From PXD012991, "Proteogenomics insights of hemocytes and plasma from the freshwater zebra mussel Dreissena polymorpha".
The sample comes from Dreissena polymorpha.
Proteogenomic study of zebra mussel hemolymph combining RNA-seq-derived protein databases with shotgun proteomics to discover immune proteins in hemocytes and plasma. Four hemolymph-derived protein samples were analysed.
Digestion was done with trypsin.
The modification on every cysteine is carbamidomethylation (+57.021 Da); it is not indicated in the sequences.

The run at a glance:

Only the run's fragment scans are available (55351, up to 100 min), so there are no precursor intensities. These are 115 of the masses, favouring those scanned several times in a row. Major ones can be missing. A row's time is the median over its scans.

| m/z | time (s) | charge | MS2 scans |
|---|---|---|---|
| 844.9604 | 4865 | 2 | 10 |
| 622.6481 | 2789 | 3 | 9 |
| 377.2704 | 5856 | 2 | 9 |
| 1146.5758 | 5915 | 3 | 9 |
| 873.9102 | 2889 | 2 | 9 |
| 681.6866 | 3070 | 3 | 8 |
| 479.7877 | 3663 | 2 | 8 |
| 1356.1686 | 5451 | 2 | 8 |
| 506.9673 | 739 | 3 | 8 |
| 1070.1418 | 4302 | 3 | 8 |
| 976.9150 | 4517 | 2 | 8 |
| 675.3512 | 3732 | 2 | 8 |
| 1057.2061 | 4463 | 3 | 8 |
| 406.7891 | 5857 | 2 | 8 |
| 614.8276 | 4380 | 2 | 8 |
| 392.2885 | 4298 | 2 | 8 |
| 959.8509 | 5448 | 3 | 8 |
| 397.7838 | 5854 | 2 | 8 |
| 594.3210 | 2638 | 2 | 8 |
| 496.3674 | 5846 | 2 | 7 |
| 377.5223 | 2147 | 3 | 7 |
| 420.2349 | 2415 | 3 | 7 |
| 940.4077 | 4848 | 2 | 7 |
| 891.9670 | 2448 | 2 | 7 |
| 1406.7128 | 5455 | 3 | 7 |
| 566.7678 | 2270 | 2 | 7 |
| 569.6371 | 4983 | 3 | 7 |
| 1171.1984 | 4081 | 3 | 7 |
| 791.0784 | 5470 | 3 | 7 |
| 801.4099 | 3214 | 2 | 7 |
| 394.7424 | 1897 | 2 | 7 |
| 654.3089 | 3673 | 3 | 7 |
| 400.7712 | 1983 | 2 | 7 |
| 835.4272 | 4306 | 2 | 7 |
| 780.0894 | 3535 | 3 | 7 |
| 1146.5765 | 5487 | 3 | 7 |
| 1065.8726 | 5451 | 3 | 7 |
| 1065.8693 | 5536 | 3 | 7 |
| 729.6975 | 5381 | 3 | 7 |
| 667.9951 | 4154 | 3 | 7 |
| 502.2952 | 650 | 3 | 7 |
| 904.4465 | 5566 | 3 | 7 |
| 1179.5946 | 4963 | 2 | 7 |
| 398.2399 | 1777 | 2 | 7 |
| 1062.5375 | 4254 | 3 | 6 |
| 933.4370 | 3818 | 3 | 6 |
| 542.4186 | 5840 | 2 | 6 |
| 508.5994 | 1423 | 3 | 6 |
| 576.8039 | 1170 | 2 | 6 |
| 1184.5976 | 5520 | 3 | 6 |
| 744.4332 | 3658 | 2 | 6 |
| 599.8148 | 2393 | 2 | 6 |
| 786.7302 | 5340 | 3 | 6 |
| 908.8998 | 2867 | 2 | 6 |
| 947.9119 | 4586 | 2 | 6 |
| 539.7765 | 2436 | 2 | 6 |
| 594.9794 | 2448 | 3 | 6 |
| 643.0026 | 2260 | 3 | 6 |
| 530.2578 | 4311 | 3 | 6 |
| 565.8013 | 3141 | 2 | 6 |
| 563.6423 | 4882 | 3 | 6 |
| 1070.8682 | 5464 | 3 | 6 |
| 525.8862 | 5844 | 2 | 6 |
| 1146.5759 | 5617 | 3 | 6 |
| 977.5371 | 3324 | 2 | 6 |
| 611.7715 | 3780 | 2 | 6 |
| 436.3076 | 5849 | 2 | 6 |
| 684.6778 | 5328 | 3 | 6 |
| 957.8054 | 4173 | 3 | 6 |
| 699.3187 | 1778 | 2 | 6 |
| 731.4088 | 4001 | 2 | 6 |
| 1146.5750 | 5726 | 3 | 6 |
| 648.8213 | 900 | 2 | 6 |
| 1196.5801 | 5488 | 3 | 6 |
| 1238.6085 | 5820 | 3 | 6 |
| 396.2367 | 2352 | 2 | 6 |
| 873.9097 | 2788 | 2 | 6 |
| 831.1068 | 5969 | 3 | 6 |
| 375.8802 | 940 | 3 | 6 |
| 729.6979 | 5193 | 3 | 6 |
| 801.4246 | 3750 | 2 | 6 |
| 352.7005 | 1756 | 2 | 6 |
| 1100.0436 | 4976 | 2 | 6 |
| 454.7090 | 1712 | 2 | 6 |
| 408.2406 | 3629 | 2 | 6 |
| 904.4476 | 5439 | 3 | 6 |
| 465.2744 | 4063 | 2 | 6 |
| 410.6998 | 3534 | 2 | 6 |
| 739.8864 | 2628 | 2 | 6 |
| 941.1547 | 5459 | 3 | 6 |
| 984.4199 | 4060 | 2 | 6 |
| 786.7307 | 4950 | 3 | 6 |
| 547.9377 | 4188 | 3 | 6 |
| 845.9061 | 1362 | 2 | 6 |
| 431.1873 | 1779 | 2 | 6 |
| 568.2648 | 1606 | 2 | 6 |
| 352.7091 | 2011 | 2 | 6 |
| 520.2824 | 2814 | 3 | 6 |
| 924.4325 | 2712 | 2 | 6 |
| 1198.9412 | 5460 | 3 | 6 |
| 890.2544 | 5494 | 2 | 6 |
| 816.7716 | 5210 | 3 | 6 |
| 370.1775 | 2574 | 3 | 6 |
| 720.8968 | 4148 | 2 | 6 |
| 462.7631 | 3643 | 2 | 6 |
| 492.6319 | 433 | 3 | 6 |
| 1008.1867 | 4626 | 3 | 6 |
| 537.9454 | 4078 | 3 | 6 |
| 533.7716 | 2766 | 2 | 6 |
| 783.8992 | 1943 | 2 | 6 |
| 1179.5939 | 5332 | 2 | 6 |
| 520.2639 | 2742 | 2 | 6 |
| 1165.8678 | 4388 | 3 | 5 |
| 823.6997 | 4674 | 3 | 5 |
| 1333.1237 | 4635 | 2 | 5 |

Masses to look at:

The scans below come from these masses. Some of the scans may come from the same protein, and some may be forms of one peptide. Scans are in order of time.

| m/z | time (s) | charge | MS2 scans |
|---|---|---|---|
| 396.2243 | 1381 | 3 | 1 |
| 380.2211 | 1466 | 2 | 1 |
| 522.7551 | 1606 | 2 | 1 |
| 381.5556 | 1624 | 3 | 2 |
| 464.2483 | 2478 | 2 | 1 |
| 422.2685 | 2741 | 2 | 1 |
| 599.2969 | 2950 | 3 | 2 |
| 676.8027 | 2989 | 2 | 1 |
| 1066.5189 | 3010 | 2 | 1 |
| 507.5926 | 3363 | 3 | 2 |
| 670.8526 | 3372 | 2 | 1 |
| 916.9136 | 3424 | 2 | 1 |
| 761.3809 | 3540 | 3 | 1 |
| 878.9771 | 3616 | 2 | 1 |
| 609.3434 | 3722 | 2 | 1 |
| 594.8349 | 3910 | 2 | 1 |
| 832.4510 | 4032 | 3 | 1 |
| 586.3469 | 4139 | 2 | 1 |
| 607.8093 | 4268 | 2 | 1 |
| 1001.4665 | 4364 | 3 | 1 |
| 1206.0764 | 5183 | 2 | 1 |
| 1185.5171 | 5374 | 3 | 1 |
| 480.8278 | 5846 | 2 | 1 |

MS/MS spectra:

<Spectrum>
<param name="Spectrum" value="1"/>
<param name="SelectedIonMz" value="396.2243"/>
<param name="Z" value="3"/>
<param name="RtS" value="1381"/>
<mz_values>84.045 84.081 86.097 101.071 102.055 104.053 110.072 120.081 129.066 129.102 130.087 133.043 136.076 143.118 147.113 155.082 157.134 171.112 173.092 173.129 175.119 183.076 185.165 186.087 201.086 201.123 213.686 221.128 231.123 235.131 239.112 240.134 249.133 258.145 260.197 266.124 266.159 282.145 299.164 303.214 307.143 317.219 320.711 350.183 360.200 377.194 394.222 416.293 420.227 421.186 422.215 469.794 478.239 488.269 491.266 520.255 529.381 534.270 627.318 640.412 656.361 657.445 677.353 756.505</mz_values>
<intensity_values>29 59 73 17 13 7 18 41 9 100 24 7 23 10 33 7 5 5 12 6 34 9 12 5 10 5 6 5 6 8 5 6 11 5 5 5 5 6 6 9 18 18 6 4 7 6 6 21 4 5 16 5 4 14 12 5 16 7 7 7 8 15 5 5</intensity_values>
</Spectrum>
Ranking: {"KHTFQEVGLK": "85%", "other": "15%"}
Peak labels: 84.045 (imm. E-H2O), 84.081 (imm. K-NH3), 86.097 (imm. L/I), 101.071 (imm. Q), 102.055 (imm. E), 110.072 (imm. H), 120.081 (imm. F), 129.102 (y1-H2O), 130.087 (y1-NH3), 147.113 (y1), 249.133 (b2-NH3), 260.197 (y2), 266.159 (b2), 317.219 (y3), 350.183 (b3-NH3), 656.361 (y6-NH3)

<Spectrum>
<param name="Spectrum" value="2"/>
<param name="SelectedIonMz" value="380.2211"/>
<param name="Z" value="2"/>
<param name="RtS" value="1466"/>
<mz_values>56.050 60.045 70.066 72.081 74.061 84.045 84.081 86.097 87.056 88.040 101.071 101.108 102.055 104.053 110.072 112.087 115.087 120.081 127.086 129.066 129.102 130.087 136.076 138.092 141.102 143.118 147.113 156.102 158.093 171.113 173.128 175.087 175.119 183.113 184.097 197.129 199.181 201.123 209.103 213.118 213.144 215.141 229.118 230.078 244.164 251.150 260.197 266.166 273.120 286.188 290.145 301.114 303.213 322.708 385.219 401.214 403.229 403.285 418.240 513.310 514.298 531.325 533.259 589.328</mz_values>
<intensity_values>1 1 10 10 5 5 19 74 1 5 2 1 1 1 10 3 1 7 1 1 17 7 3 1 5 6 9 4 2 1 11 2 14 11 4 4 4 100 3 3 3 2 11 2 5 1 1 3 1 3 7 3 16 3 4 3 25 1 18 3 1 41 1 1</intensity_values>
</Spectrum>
Ranking: no confident match

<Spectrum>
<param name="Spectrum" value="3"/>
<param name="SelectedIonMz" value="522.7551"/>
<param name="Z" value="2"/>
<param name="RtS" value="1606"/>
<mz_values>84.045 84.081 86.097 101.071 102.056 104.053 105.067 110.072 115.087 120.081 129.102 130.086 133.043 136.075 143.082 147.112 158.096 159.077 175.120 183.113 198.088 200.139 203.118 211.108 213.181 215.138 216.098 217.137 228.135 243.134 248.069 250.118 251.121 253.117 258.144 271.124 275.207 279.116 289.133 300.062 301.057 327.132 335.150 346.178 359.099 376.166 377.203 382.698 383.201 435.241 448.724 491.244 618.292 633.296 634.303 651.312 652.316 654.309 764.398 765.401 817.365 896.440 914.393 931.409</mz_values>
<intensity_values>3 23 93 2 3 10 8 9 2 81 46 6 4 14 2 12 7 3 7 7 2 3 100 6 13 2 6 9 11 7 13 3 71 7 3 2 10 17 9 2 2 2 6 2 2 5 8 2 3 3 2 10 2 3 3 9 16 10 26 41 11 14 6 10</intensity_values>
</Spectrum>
Ranking: {"INYYNTEK": "99%"}
Peak labels: 84.045 (imm. E-H2O), 84.081 (imm. K-NH3), 86.097 (imm. L/I), 102.056 (imm. E), 129.102 (y1-H2O), 130.086 (y1-NH3), 136.075 (imm. Y), 147.112 (y1), 200.139 (a2), 211.108 (b2-NH3), 228.135 (b2), 258.144 (y2-H2O), 377.203 (y3), 491.244 (y4), 654.309 (y5), 817.365 (y6), 914.393 (y7-NH3), 931.409 (y7)

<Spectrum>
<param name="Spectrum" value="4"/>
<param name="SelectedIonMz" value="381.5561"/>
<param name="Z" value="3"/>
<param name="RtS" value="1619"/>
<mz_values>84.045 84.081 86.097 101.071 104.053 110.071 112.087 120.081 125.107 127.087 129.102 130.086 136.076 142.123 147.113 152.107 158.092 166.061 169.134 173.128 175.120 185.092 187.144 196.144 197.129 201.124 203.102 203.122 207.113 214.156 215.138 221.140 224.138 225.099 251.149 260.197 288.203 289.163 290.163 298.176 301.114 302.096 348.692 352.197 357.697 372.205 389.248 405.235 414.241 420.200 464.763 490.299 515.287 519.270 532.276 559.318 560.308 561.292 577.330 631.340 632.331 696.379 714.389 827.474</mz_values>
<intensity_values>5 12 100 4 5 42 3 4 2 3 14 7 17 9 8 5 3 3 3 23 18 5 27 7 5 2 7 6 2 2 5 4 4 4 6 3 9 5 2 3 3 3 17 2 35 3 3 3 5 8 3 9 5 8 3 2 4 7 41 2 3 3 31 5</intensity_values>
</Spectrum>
Ranking: {"LTTIHSTTLR": "99%"}
Peak labels: 86.097 (imm. L/I), 110.071 (imm. H), 112.087 (imm. R-NH3), 158.092 (y1-NH3), 175.120 (y1), 185.092 (int. TT-H2O), 187.144 (a2), 197.129 (b2-H2O), 203.102 (int. TT), 215.138 (b2), 225.099 (int. HS), 251.149 (int. IH), 288.203 (y2), 298.176 (b3-H2O), 348.692 (y6-H2O^2), 352.197 (int. TIH), 357.697 (y6^2), 389.248 (y3), 405.235 (y7-H2O^2), 414.241 (y7^2), 464.763 (y8^2), 490.299 (y4), 515.287 (y9^2), 559.318 (y5-H2O), 560.308 (y5-NH3), 577.330 (y5), 696.379 (y6-H2O), 714.389 (y6), 827.474 (y7)

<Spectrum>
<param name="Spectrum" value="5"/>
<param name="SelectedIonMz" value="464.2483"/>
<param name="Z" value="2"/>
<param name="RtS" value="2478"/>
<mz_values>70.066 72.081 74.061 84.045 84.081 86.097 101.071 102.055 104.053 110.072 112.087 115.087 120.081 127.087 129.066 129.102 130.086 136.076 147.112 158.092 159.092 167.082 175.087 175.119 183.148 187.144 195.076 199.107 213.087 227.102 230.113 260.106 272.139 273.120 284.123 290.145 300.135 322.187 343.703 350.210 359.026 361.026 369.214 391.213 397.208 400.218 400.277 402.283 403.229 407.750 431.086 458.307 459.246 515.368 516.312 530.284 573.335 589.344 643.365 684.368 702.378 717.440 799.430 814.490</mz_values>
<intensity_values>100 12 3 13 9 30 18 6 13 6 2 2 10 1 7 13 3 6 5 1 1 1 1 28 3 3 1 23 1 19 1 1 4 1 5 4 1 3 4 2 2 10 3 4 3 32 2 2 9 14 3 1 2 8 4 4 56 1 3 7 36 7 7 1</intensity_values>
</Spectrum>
Ranking: {"GAPEGLLDR": "99%"}
Peak labels: 70.066 (imm. P), 84.045 (imm. E-H2O), 86.097 (imm. L/I), 101.071 (a2), 102.055 (imm. E), 112.087 (imm. R-NH3), 129.066 (b2), 158.092 (y1-NH3), 175.119 (y1), 199.107 (int. PE-CO), 227.102 (int. PE), 273.120 (y2-NH3), 284.123 (int. PEG), 290.145 (y2), 391.213 (y7-H2O^2), 397.208 (int. PEGL), 400.218 (y7^2), 403.229 (y3), 516.312 (y4), 573.335 (y5), 684.368 (y6-H2O), 702.378 (y6), 799.430 (y7)

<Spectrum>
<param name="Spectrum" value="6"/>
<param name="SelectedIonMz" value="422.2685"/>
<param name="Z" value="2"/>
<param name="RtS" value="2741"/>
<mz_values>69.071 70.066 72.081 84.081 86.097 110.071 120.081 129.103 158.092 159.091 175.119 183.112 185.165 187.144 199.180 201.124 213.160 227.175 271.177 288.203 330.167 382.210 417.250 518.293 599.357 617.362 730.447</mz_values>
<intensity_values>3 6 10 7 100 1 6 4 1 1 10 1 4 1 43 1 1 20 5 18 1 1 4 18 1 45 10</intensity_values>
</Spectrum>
Ranking: {"ILVTEIR": "98%"}
Peak labels: 72.081 (imm. V), 86.097 (imm. L/I), 158.092 (y1-NH3), 175.119 (y1), 183.112 (int. VT-H2O), 185.165 (int. LV-CO), 199.180 (a2), 201.124 (int. VT), 213.160 (int. LV), 227.175 (b2), 271.177 (y2-NH3), 288.203 (y2), 330.167 (int. VTE), 417.250 (y3), 518.293 (y4), 599.357 (y5-H2O), 617.362 (y5), 730.447 (y6)

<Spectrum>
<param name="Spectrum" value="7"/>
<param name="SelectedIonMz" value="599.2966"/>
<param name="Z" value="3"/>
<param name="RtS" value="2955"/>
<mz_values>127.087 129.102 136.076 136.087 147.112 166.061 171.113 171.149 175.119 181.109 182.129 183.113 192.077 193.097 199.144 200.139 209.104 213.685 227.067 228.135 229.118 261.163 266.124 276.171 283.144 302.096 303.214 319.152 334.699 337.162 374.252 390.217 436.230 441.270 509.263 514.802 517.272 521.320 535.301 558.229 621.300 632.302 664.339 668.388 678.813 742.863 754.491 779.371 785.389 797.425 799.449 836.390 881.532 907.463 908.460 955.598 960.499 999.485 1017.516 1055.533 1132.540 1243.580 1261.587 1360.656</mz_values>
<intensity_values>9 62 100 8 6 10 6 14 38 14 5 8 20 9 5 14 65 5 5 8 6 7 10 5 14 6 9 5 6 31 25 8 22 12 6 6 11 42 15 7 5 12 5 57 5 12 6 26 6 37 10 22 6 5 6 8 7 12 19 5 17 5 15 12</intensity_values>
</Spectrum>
Ranking: {"AHQVVEDGYEFFAKR": "99%"}
Peak labels: 136.076 (imm. Y), 171.149 (int. VV-CO), 175.119 (y1), 181.109 (a2), 199.144 (int. VV), 200.139 (int. AK), 209.104 (b2), 228.135 (int. QV), 229.118 (int. VE), 261.163 (y4^2), 266.124 (int. HQ), 302.096 (int. EDG), 303.214 (y2), 319.152 (b3-H2O), 334.699 (y5^2), 337.162 (b3), 374.252 (y3), 390.217 (y6-H2O^2), 436.230 (b4), 509.263 (y8^2), 521.320 (y4), 535.301 (b5), 664.339 (b6), 668.388 (y5), 779.371 (b7), 785.389 (y13-H2O^2), 797.425 (y6), 836.390 (b8), 960.499 (y7), 1017.516 (y8), 1132.540 (y9), 1243.580 (y10-H2O), 1261.587 (y10), 1360.656 (y11)

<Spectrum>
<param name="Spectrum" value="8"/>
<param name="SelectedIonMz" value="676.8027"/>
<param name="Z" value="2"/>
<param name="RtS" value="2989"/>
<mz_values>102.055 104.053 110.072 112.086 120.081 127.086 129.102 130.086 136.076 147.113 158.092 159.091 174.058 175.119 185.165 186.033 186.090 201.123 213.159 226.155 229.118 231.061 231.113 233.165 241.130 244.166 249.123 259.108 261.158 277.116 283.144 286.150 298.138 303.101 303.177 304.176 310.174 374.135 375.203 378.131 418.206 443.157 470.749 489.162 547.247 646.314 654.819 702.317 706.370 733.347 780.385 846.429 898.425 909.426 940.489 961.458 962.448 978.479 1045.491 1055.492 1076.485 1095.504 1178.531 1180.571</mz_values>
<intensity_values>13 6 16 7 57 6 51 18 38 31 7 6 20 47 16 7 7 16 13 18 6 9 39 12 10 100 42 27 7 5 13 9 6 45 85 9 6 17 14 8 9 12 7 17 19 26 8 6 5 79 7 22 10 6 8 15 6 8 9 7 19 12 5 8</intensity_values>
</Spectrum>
Ranking: {"EFDDLSVEDQR": "99%"}
Peak labels: 102.055 (a1), 112.086 (imm. R-NH3), 120.081 (imm. F), 158.092 (y1-NH3), 175.119 (y1), 201.123 (int. LS), 229.118 (int. DL), 231.061 (int. DD), 249.123 (a2), 259.108 (b2-H2O), 277.116 (b2), 286.150 (y2-NH3), 303.177 (y2), 374.135 (b3-H2O), 378.131 (int. FDD), 418.206 (y3), 489.162 (b4-H2O), 547.247 (y4), 646.314 (y5), 733.347 (y6), 846.429 (y7), 961.458 (y8), 1076.485 (y9)

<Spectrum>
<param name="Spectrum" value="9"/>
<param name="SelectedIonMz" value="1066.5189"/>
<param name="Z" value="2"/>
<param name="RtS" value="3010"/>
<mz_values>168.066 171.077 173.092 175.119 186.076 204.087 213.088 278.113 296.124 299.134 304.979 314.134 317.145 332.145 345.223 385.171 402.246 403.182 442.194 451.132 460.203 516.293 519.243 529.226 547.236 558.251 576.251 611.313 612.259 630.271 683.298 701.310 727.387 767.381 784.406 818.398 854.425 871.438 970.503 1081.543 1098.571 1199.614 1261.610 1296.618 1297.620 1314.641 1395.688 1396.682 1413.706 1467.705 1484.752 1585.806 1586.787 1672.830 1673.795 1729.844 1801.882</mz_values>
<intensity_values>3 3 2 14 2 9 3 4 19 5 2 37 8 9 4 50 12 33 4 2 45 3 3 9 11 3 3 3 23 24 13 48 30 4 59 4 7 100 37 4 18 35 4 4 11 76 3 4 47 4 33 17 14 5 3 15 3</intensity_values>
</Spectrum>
Ranking: {"[+42.0106]-TSTAGSTAVDTQVSGPNNGGIR": "99%"}
Peak labels: 173.092 (int. TA), 175.119 (y1), 213.088 (b2-H2O), 314.134 (b3-H2O), 317.145 (int. STAG), 332.145 (b3), 345.223 (y3), 385.171 (b4-H2O), 402.246 (y4), 403.182 (b4), 442.194 (b5-H2O), 460.203 (b5), 516.293 (y5), 519.243 (a6), 529.226 (b6-H2O), 547.236 (b6), 630.271 (b7-H2O), 701.310 (b8-H2O), 727.387 (y7), 767.381 (y8-NH3), 784.406 (y8), 818.398 (b9), 854.425 (y9-NH3), 871.438 (y9), 970.503 (y10), 1081.543 (y11-NH3), 1098.571 (y11), 1199.614 (y12), 1261.610 (b13), 1296.618 (y13-H2O), 1297.620 (y13-NH3), 1314.641 (y13), 1395.688 (y14-H2O), 1396.682 (y14-NH3), 1413.706 (y14), 1467.705 (y15-NH3), 1484.752 (y15), 1585.806 (y16), 1672.830 (y17), 1729.844 (y18)

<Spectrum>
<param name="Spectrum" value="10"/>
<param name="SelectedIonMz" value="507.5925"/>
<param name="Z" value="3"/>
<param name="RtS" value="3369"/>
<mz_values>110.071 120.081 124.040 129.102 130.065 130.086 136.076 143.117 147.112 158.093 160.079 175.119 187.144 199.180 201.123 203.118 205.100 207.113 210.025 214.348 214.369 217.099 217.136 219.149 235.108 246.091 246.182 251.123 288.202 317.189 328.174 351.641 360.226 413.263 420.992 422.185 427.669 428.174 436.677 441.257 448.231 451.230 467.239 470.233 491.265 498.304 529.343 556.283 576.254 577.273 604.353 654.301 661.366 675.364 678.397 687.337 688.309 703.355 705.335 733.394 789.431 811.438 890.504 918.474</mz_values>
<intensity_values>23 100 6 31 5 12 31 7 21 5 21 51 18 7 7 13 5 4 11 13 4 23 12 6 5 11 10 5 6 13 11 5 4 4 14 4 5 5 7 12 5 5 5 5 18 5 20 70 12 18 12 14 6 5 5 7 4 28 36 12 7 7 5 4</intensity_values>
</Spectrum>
Ranking: {"RGNIDFLQECLR": "99%"}
Peak labels: 120.081 (imm. F), 158.093 (y1-NH3), 175.119 (y1), 288.202 (y2), 328.174 (b3), 413.263 (a4), 441.257 (b4), 448.231 (y3), 556.283 (b5), 577.273 (y4), 687.337 (y5-H2O), 688.309 (y5-NH3), 703.355 (b6), 705.335 (y5)

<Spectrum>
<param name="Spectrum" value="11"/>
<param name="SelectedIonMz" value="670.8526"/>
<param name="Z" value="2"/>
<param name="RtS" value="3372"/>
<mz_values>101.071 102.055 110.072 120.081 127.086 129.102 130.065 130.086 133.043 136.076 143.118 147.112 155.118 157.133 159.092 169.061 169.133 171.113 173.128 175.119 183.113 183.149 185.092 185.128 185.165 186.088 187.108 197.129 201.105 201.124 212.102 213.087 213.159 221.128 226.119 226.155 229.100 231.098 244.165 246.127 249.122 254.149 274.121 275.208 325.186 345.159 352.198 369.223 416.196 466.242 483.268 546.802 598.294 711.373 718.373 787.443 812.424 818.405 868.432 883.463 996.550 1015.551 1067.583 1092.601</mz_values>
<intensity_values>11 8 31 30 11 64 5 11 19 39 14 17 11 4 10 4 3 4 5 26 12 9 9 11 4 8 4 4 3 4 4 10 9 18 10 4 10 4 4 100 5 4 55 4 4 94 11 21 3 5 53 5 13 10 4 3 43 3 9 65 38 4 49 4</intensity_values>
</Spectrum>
Ranking: {"CLALATIDNPPR": "99%"}
Peak labels: 133.043 (a1), 157.133 (int. LA-CO), 175.119 (y1), 185.128 (int. LA), 212.102 (int. NP), 246.127 (a2), 274.121 (b2), 345.159 (b3), 352.198 (y3-NH3), 369.223 (y3), 466.242 (y4-NH3), 483.268 (y4), 598.294 (y5), 711.373 (y6), 812.424 (y7), 883.463 (y8), 996.550 (y9), 1067.583 (y10)

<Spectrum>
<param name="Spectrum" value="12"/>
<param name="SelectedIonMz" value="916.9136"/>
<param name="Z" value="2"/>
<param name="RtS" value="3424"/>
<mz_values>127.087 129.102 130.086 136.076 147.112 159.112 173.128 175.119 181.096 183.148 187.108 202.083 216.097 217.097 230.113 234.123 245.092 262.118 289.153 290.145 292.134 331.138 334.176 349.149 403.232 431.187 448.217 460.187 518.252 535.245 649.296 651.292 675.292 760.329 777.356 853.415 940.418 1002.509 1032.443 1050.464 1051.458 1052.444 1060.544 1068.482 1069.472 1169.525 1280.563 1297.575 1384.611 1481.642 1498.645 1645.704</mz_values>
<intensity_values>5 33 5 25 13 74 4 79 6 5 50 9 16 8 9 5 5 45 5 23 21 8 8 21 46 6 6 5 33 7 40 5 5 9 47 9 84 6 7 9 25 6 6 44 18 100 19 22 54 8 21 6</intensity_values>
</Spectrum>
Ranking: {"SVFDSQTQYQMDIDR": "99%"}
Peak labels: 136.076 (imm. Y), 159.112 (a2), 175.119 (y1), 187.108 (b2), 216.097 (int. SQ), 230.113 (int. QT), 290.145 (y2), 334.176 (b3), 403.232 (y3), 518.252 (y4), 649.296 (y5), 760.329 (y6-NH3), 777.356 (y6), 940.418 (y7), 1050.464 (y8-H2O), 1051.458 (y8-NH3), 1068.482 (y8), 1169.525 (y9), 1280.563 (y10-NH3), 1297.575 (y10), 1384.611 (y11), 1481.642 (y12-H2O)

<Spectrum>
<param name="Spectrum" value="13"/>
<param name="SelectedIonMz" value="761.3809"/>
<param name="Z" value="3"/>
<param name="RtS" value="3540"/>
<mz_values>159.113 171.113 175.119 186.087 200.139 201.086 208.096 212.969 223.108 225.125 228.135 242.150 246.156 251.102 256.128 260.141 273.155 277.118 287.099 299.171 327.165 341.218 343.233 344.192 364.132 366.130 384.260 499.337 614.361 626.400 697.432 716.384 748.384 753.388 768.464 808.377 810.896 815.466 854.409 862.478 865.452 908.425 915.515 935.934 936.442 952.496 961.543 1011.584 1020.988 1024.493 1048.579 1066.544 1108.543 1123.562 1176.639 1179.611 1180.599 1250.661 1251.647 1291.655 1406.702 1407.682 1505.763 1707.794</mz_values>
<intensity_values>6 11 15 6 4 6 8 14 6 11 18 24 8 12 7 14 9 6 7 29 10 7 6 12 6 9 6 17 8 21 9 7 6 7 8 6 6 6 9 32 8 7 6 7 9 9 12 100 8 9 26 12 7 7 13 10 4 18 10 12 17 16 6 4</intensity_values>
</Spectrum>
Ranking: {"IQGLYSDVDDQSVTFDRPVK": "99%"}
Peak labels: 225.125 (b2-NH3), 242.150 (b2), 299.171 (b3), 343.233 (y3), 366.130 (int. YSD), 499.337 (y4), 614.361 (y5), 753.388 (y13^2), 810.896 (y14^2), 854.409 (y15^2), 862.478 (y7), 935.934 (y16^2), 936.442 (y16^2+i), 961.543 (y8), 1020.988 (y18^2), 1048.579 (y9), 1176.639 (y10), 1291.655 (y11), 1406.702 (y12), 1505.763 (y13), 1707.794 (y15)

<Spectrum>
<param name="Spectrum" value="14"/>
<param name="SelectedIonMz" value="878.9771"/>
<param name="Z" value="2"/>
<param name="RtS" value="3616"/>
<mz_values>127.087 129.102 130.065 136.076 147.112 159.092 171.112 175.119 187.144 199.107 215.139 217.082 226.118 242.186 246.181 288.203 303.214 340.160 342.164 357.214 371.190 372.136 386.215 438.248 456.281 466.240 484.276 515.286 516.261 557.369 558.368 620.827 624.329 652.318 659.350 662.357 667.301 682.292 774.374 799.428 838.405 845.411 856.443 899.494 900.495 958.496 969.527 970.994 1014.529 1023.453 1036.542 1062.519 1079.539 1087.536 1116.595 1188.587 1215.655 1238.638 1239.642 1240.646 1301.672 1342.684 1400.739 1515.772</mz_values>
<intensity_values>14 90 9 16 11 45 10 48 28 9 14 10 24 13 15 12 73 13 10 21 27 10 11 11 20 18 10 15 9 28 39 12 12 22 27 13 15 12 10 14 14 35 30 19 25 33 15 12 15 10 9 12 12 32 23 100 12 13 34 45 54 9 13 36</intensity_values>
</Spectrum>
Ranking: {"IKDVITEIADNQEIR": "99%"}
Peak labels: 175.119 (y1), 242.186 (b2), 288.203 (y2), 357.214 (b3), 371.190 (int. QEI), 456.281 (b4), 659.350 (y5), 774.374 (y6), 845.411 (y7), 958.496 (y8), 1087.536 (y9), 1188.587 (y10), 1301.672 (y11), 1400.739 (y12), 1515.772 (y13)

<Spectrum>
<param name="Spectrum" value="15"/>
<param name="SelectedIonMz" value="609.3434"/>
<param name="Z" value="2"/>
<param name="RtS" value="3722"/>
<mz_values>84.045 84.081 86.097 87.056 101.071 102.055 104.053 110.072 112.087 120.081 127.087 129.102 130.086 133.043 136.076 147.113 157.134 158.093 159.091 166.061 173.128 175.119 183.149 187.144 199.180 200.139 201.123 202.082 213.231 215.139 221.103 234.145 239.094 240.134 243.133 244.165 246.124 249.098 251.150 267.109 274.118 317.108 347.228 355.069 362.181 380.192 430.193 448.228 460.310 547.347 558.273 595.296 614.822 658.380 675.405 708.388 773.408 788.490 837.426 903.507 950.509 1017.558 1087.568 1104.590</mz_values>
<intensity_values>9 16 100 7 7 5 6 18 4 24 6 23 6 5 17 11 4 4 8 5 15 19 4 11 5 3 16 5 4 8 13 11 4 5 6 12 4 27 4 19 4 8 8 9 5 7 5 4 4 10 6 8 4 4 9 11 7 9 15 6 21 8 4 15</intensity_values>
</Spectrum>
Ranking: {"ISNDLQSILSK": "99%"}
Peak labels: 84.045 (imm. Q-NH3), 84.081 (imm. K-NH3), 86.097 (imm. L/I), 87.056 (imm. N), 101.071 (imm. Q), 129.102 (y1-H2O), 130.086 (y1-NH3), 147.113 (y1), 173.128 (a2), 201.123 (b2), 234.145 (y2), 317.108 (int. SND), 347.228 (y3), 430.193 (b4), 460.310 (y4), 547.347 (y5), 658.380 (y6-NH3), 675.405 (y6), 788.490 (y7), 903.507 (y8), 1017.558 (y9), 1087.568 (y10-NH3), 1104.590 (y10)

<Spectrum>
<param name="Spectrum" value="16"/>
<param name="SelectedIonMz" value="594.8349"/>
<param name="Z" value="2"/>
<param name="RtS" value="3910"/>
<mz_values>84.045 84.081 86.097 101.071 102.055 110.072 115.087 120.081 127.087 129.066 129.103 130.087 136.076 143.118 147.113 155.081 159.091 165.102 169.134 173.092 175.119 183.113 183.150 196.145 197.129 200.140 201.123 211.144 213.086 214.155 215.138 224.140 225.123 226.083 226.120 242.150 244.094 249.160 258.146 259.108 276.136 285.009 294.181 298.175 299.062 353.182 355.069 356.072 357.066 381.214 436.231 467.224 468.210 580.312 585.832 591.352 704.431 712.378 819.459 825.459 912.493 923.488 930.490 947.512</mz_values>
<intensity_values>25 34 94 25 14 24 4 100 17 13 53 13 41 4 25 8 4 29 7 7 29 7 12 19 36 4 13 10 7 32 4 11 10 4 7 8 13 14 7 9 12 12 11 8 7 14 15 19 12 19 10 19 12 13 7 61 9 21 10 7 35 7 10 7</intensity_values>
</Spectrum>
Ranking: {"QIQDIPLSFK": "99%"}
Peak labels: 84.045 (imm. Q-NH3), 84.081 (imm. K-NH3), 86.097 (imm. L/I), 101.071 (a1), 120.081 (imm. F), 129.103 (y1-H2O), 130.087 (y1-NH3), 147.113 (y1), 183.113 (int. LS-H2O), 183.150 (int. IP-CO), 201.123 (int. LS), 211.144 (int. IP), 214.155 (a2), 224.140 (b2-H2O), 225.123 (b2-NH3), 242.150 (b2), 244.094 (int. QD), 294.181 (y2), 298.175 (int. PLS), 353.182 (b3-NH3), 381.214 (y3), 467.224 (b4-H2O), 468.210 (b4-NH3), 580.312 (b5-H2O), 585.832 (prec-H2O^2), 591.352 (y5), 704.431 (y6), 819.459 (y7), 930.490 (y8-NH3), 947.512 (y8)

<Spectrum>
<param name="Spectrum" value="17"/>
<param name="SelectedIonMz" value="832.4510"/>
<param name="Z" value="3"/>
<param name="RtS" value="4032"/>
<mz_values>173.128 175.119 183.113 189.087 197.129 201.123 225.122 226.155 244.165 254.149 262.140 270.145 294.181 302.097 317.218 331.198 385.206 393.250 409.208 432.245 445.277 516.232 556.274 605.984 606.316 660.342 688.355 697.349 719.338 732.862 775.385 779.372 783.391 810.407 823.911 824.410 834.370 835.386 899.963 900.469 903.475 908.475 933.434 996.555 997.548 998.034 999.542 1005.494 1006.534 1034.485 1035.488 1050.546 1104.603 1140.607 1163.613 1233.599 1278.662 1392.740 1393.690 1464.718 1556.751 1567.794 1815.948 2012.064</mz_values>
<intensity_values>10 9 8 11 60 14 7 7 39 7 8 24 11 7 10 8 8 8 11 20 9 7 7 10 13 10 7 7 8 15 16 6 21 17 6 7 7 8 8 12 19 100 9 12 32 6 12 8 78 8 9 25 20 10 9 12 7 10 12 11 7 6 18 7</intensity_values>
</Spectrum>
Ranking: {"STVPVPVPVYCRPLLENEQGIK": "99%"}
Peak labels: 173.128 (int. TV-CO), 183.113 (int. TV-H2O), 189.087 (b2), 197.129 (int. VP), 201.123 (int. TV), 270.145 (b3-H2O), 294.181 (int. PVP), 317.218 (y3), 385.206 (b4), 393.250 (int. VPVP), 409.208 (y7^2), 445.277 (y4), 688.355 (y6), 810.407 (y13^2), 899.963 (y15-NH3^2), 900.469 (y15-NH3^2+i), 908.475 (y15^2), 997.548 (y17-H2O^2), 998.034 (y17-NH3^2), 1006.534 (y17^2), 1104.603 (y19^2), 1140.607 (y10), 1815.948 (y15), 2012.064 (y17)

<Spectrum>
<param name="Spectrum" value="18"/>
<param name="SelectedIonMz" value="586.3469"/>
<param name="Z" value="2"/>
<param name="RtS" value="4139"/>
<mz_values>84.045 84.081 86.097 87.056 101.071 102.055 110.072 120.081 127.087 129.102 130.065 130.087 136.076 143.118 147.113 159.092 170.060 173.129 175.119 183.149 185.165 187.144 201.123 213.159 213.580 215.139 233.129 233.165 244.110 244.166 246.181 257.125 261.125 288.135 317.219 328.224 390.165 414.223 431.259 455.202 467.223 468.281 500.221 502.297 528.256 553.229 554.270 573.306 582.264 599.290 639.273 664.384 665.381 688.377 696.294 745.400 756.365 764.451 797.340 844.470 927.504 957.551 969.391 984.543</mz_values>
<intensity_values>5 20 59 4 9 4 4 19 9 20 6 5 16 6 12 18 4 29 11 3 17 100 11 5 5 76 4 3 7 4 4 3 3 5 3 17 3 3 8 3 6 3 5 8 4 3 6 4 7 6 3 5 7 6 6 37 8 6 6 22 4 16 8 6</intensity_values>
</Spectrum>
Ranking: {"TLLVGWANAVK": "99%"}
Peak labels: 84.081 (imm. K-NH3), 86.097 (imm. L/I), 87.056 (imm. N), 129.102 (y1-H2O), 130.087 (y1-NH3), 147.113 (y1), 159.092 (imm. W), 185.165 (int. LV-CO), 187.144 (a2), 213.159 (int. LV), 215.139 (b2), 244.110 (int. GW), 246.181 (y2), 257.125 (int. ANA), 317.219 (y3), 328.224 (b3), 414.223 (y8-NH3^2), 431.259 (y4), 502.297 (y5), 688.377 (y6), 745.400 (y7), 844.470 (y8), 957.551 (y9)

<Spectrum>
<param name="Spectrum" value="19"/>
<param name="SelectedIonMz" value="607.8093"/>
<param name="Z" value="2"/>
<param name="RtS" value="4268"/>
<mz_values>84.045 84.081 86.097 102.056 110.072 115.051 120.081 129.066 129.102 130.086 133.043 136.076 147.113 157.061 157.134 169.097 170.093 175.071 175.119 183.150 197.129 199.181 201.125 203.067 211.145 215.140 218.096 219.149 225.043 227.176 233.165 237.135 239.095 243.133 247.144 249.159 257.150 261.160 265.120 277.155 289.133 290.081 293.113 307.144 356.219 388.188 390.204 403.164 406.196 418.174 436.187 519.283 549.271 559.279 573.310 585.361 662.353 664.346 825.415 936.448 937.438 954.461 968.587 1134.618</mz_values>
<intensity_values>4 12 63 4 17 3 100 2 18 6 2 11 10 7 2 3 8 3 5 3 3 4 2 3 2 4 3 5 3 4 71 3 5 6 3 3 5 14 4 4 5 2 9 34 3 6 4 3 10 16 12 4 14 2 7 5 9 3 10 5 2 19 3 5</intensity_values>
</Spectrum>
Ranking: {"FIEYLLECK": "99%"}
Peak labels: 84.045 (imm. E-H2O), 84.081 (imm. K-NH3), 86.097 (imm. L/I), 102.056 (imm. E), 120.081 (imm. F), 129.102 (y1-H2O), 130.086 (y1-NH3), 133.043 (imm. C(cam)), 136.076 (imm. Y), 147.113 (y1), 199.181 (int. LL-CO), 215.140 (int. IE-CO), 227.176 (int. LL), 233.165 (a2), 243.133 (int. IE), 249.159 (int. YL-CO), 261.160 (b2), 265.120 (int. EY-CO), 277.155 (int. YL), 289.133 (y2-H2O), 290.081 (int. EC), 293.113 (int. EY), 307.144 (y2), 356.219 (int. LLE), 388.188 (int. IEY-H2O), 390.204 (b3), 403.164 (int. LEC), 406.196 (int. IEY), 418.174 (y3-H2O), 436.187 (y3), 519.283 (int. IEYL), 549.271 (y4), 662.353 (y5), 825.415 (y6), 936.448 (y7-H2O), 937.438 (y7-NH3), 954.461 (y7)

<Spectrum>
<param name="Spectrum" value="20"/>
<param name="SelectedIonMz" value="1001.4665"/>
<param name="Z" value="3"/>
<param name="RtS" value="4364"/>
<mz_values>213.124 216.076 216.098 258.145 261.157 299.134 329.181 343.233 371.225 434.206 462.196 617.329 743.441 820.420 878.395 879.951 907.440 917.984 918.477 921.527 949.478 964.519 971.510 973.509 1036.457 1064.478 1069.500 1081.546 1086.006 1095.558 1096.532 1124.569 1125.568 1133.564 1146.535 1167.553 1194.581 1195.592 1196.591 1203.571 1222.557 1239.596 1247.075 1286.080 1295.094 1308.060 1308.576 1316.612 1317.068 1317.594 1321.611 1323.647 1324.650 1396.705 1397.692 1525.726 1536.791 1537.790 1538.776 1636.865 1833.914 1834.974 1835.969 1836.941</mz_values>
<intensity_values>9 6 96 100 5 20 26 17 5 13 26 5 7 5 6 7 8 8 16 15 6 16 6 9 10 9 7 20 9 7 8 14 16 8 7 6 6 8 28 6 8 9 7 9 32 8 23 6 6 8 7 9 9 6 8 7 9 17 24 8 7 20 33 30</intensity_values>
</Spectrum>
Ranking: {"SGLIPSNYVEENMETVDCPLHEAAK[+43.0058]R": "25%", "other": "75%"}
Peak labels: 258.145 (b3), 299.134 (int. PSN), 343.233 (a4), 371.225 (b4), 462.196 (int. PSNY), 617.329 (y5), 964.519 (y8), 1036.457 (y17^2), 1086.006 (y18^2), 1124.569 (y9), 1125.568 (y9+i), 1222.557 (y10-NH3), 1239.596 (y10), 1308.060 (y22-NH3^2), 1316.612 (y22^2), 1321.611 (y11-NH3)

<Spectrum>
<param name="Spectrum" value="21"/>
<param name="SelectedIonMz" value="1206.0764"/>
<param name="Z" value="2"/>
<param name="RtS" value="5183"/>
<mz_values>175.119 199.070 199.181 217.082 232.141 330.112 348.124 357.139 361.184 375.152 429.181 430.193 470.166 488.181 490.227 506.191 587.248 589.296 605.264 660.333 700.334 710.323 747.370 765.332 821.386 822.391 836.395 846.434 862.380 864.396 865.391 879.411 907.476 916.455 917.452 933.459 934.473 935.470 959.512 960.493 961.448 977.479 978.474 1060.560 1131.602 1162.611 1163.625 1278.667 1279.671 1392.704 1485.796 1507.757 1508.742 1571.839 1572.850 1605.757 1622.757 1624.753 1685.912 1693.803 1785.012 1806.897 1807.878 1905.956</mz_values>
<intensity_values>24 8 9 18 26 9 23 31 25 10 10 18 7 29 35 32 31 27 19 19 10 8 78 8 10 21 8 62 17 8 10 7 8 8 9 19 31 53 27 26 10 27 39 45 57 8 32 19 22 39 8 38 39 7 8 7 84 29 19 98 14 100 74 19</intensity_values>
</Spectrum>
Ranking: {"SASEMVLADDNFATIVSAVEEGR": "99%"}
Peak labels: 175.119 (y1), 199.070 (int. SE-H2O), 217.082 (int. SE), 232.141 (y2), 330.112 (int. SEM-H2O), 348.124 (int. SEM), 357.139 (b4-H2O), 361.184 (y3), 375.152 (b4), 488.181 (b5-H2O), 490.227 (y4), 506.191 (b5), 587.248 (b6-H2O), 589.296 (y5), 605.264 (b6), 660.333 (y6), 700.334 (b7-H2O), 747.370 (y7), 846.434 (y8), 959.512 (y9), 1060.560 (y10), 1131.602 (y11), 1278.667 (y12), 1279.671 (y12+i), 1392.704 (y13), 1507.757 (y14), 1605.757 (y15-NH3), 1622.757 (y15), 1693.803 (y16), 1806.897 (y17), 1905.956 (y18)

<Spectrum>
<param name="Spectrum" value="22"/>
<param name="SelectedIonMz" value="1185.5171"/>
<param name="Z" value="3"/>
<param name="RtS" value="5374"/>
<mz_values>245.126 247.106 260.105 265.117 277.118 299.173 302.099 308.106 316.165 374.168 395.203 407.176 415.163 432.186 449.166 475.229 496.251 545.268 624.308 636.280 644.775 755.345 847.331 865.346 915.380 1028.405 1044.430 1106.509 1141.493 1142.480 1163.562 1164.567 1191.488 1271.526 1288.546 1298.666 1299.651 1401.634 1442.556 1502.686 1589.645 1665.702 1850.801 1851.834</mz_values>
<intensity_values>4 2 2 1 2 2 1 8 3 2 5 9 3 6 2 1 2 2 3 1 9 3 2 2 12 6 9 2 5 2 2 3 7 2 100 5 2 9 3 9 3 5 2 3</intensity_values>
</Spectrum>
Ranking: {"FCVLDDDYIGDEFIGQYTIPFECMQTGYR picked at isotope +2": "85%", "FCVLDDDYIGDEFIGQ[+0.9840]YTIPFECMQTGYR picked at isotope +1": "10%"}
The extra dalton could be deamidation or an isotope peak.
Peak labels (best match): 245.126 (int. PF), 247.106 (int. YT-H2O), 260.105 (int. CV), 265.117 (int. YT), 277.118 (int. EF), 299.173 (int. IGQ), 302.099 (int. GDE), 308.106 (b2), 374.168 (int. PFE), 395.203 (y3), 407.176 (b3), 449.166 (int. GDEF), 496.251 (y4), 624.308 (y5), 644.775 (y10^2), 755.345 (y6), 847.331 (b7-H2O), 865.346 (b7), 915.380 (y7), 1028.405 (b8), 1044.430 (y8), 1141.493 (b9), 1191.488 (y9), 1271.526 (y10-NH3), 1288.546 (y10), 1401.634 (y11), 1442.556 (b12), 1502.686 (y12), 1589.645 (b13), 1850.801 (y15)

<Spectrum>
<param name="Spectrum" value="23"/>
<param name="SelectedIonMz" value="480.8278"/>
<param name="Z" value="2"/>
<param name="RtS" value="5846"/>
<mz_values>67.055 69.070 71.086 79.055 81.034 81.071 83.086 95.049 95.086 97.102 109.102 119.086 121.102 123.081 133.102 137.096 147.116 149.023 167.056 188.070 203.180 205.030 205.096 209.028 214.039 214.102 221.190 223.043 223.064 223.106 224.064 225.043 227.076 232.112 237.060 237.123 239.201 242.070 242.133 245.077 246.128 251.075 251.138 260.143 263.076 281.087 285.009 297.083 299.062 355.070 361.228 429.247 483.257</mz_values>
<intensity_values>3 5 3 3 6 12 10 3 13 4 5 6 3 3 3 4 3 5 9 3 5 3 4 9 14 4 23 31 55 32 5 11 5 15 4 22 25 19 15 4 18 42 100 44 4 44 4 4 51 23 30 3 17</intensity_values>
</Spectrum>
Ranking: unidentified

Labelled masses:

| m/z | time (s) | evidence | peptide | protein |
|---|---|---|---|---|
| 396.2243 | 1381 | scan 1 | KHTFQEVGLK | Vacuolar protein sorting-associated protein 41 homolog (A0A9D4C4Y4) |
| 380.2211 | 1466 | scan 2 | unlabelled | - |
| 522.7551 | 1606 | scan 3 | INYYNTEK | P-type Ca(2+) transporter (A0A9D4N6R8) |
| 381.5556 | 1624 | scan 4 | LTTIHSTTLR | P-type Ca(2+) transporter (A0A9D4N6R8) |
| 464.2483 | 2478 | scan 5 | GAPEGLLDR | P-type Ca(2+) transporter (A0A9D4N6R8) |
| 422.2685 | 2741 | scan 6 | ILVTEIR | Vacuolar protein sorting-associated protein 41 homolog (A0A9D4C4Y4) |
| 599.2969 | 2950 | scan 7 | AHQVVEDGYEFFAKR | Serine/threonine-protein phosphatase (A0A9D4N0A9) |
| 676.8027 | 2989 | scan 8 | EFDDLSVEDQR | P-type Ca(2+) transporter (A0A9D4N6R8) |
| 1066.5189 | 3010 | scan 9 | [+42.0106]-TSTAGSTAVDTQVSGPNNGGIR | Sodium/potassium-transporting ATPase subunit beta (A0A9D4G8I1) |
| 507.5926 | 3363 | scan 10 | RGNIDFLQECLR | Osteoclast-stimulating factor 1 (A0A9D4KGK6) |
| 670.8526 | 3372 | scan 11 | CLALATIDNPPR | P-type Ca(2+) transporter (A0A9D4N6R8) |
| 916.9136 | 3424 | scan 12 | SVFDSQTQYQMDIDR | NTR domain-containing protein (A0A9D4E2J1) |
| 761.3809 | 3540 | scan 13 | IQGLYSDVDDQSVTFDRPVK | Vacuolar protein sorting-associated protein 41 homolog (A0A9D4C4Y4) |
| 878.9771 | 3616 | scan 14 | IKDVITEIADNQEIR | NTR domain-containing protein (A0A9D4E2J1) |
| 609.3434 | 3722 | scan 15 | ISNDLQSILSK | Vacuolar protein sorting-associated protein 41 homolog (A0A9D4C4Y4) |
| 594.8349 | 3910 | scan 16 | QIQDIPLSFK | NTR domain-containing protein (A0A9D4E2J1) |
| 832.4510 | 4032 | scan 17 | STVPVPVPVYCRPLLENEQGIK | RH2 domain-containing protein (A0A9D4QJM4) |
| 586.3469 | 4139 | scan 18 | TLLVGWANAVK | Vacuolar protein sorting-associated protein 41 homolog (A0A9D4C4Y4) |
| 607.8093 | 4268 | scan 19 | FIEYLLECK | Vacuolar protein sorting-associated protein 41 homolog (A0A9D4C4Y4) |
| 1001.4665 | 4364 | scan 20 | SGLIPSNYVEENMETVDCPLHEAAK[+43.0058]R (only a guess) | Osteoclast-stimulating factor 1 (A0A9D4KGK6), if the peptide is right |
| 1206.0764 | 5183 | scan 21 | SASEMVLADDNFATIVSAVEEGR | P-type Ca(2+) transporter (A0A9D4N6R8) |
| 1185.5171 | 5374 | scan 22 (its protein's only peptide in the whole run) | FCVLDDDYIGDEFIGQYTIPFECMQTGYR picked at isotope +2 | Phosphoinositide phospholipase C (A0A9D4S916) (rests on one peptide) |
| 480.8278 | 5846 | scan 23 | unlabelled | - |

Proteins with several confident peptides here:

- Scans 1, 6, 13, 15, 18 and 19: 6 peptides of Vacuolar protein sorting-associated protein 41 homolog (DPMN_060078, A0A9D4C4Y4). These scans cover residues 47-57, 124-143, 243-253, 411-429 and 818-824 of its 868 residues.
- Scans 3, 4, 5, 8, 11 and 21: 6 peptides of P-type Ca(2+) transporter (DPMN_011761, A0A9D4N6R8). These scans cover residues 92-101, 356-363, 420-428, 465-476, 561-571 and 633-655 of its 903 residues.
- Scans 12, 14 and 16: 3 peptides of NTR domain-containing protein (DPMN_172131, A0A9D4E2J1). These scans cover residues 119-128, 760-774 and 1394-1408 of its 1747 residues.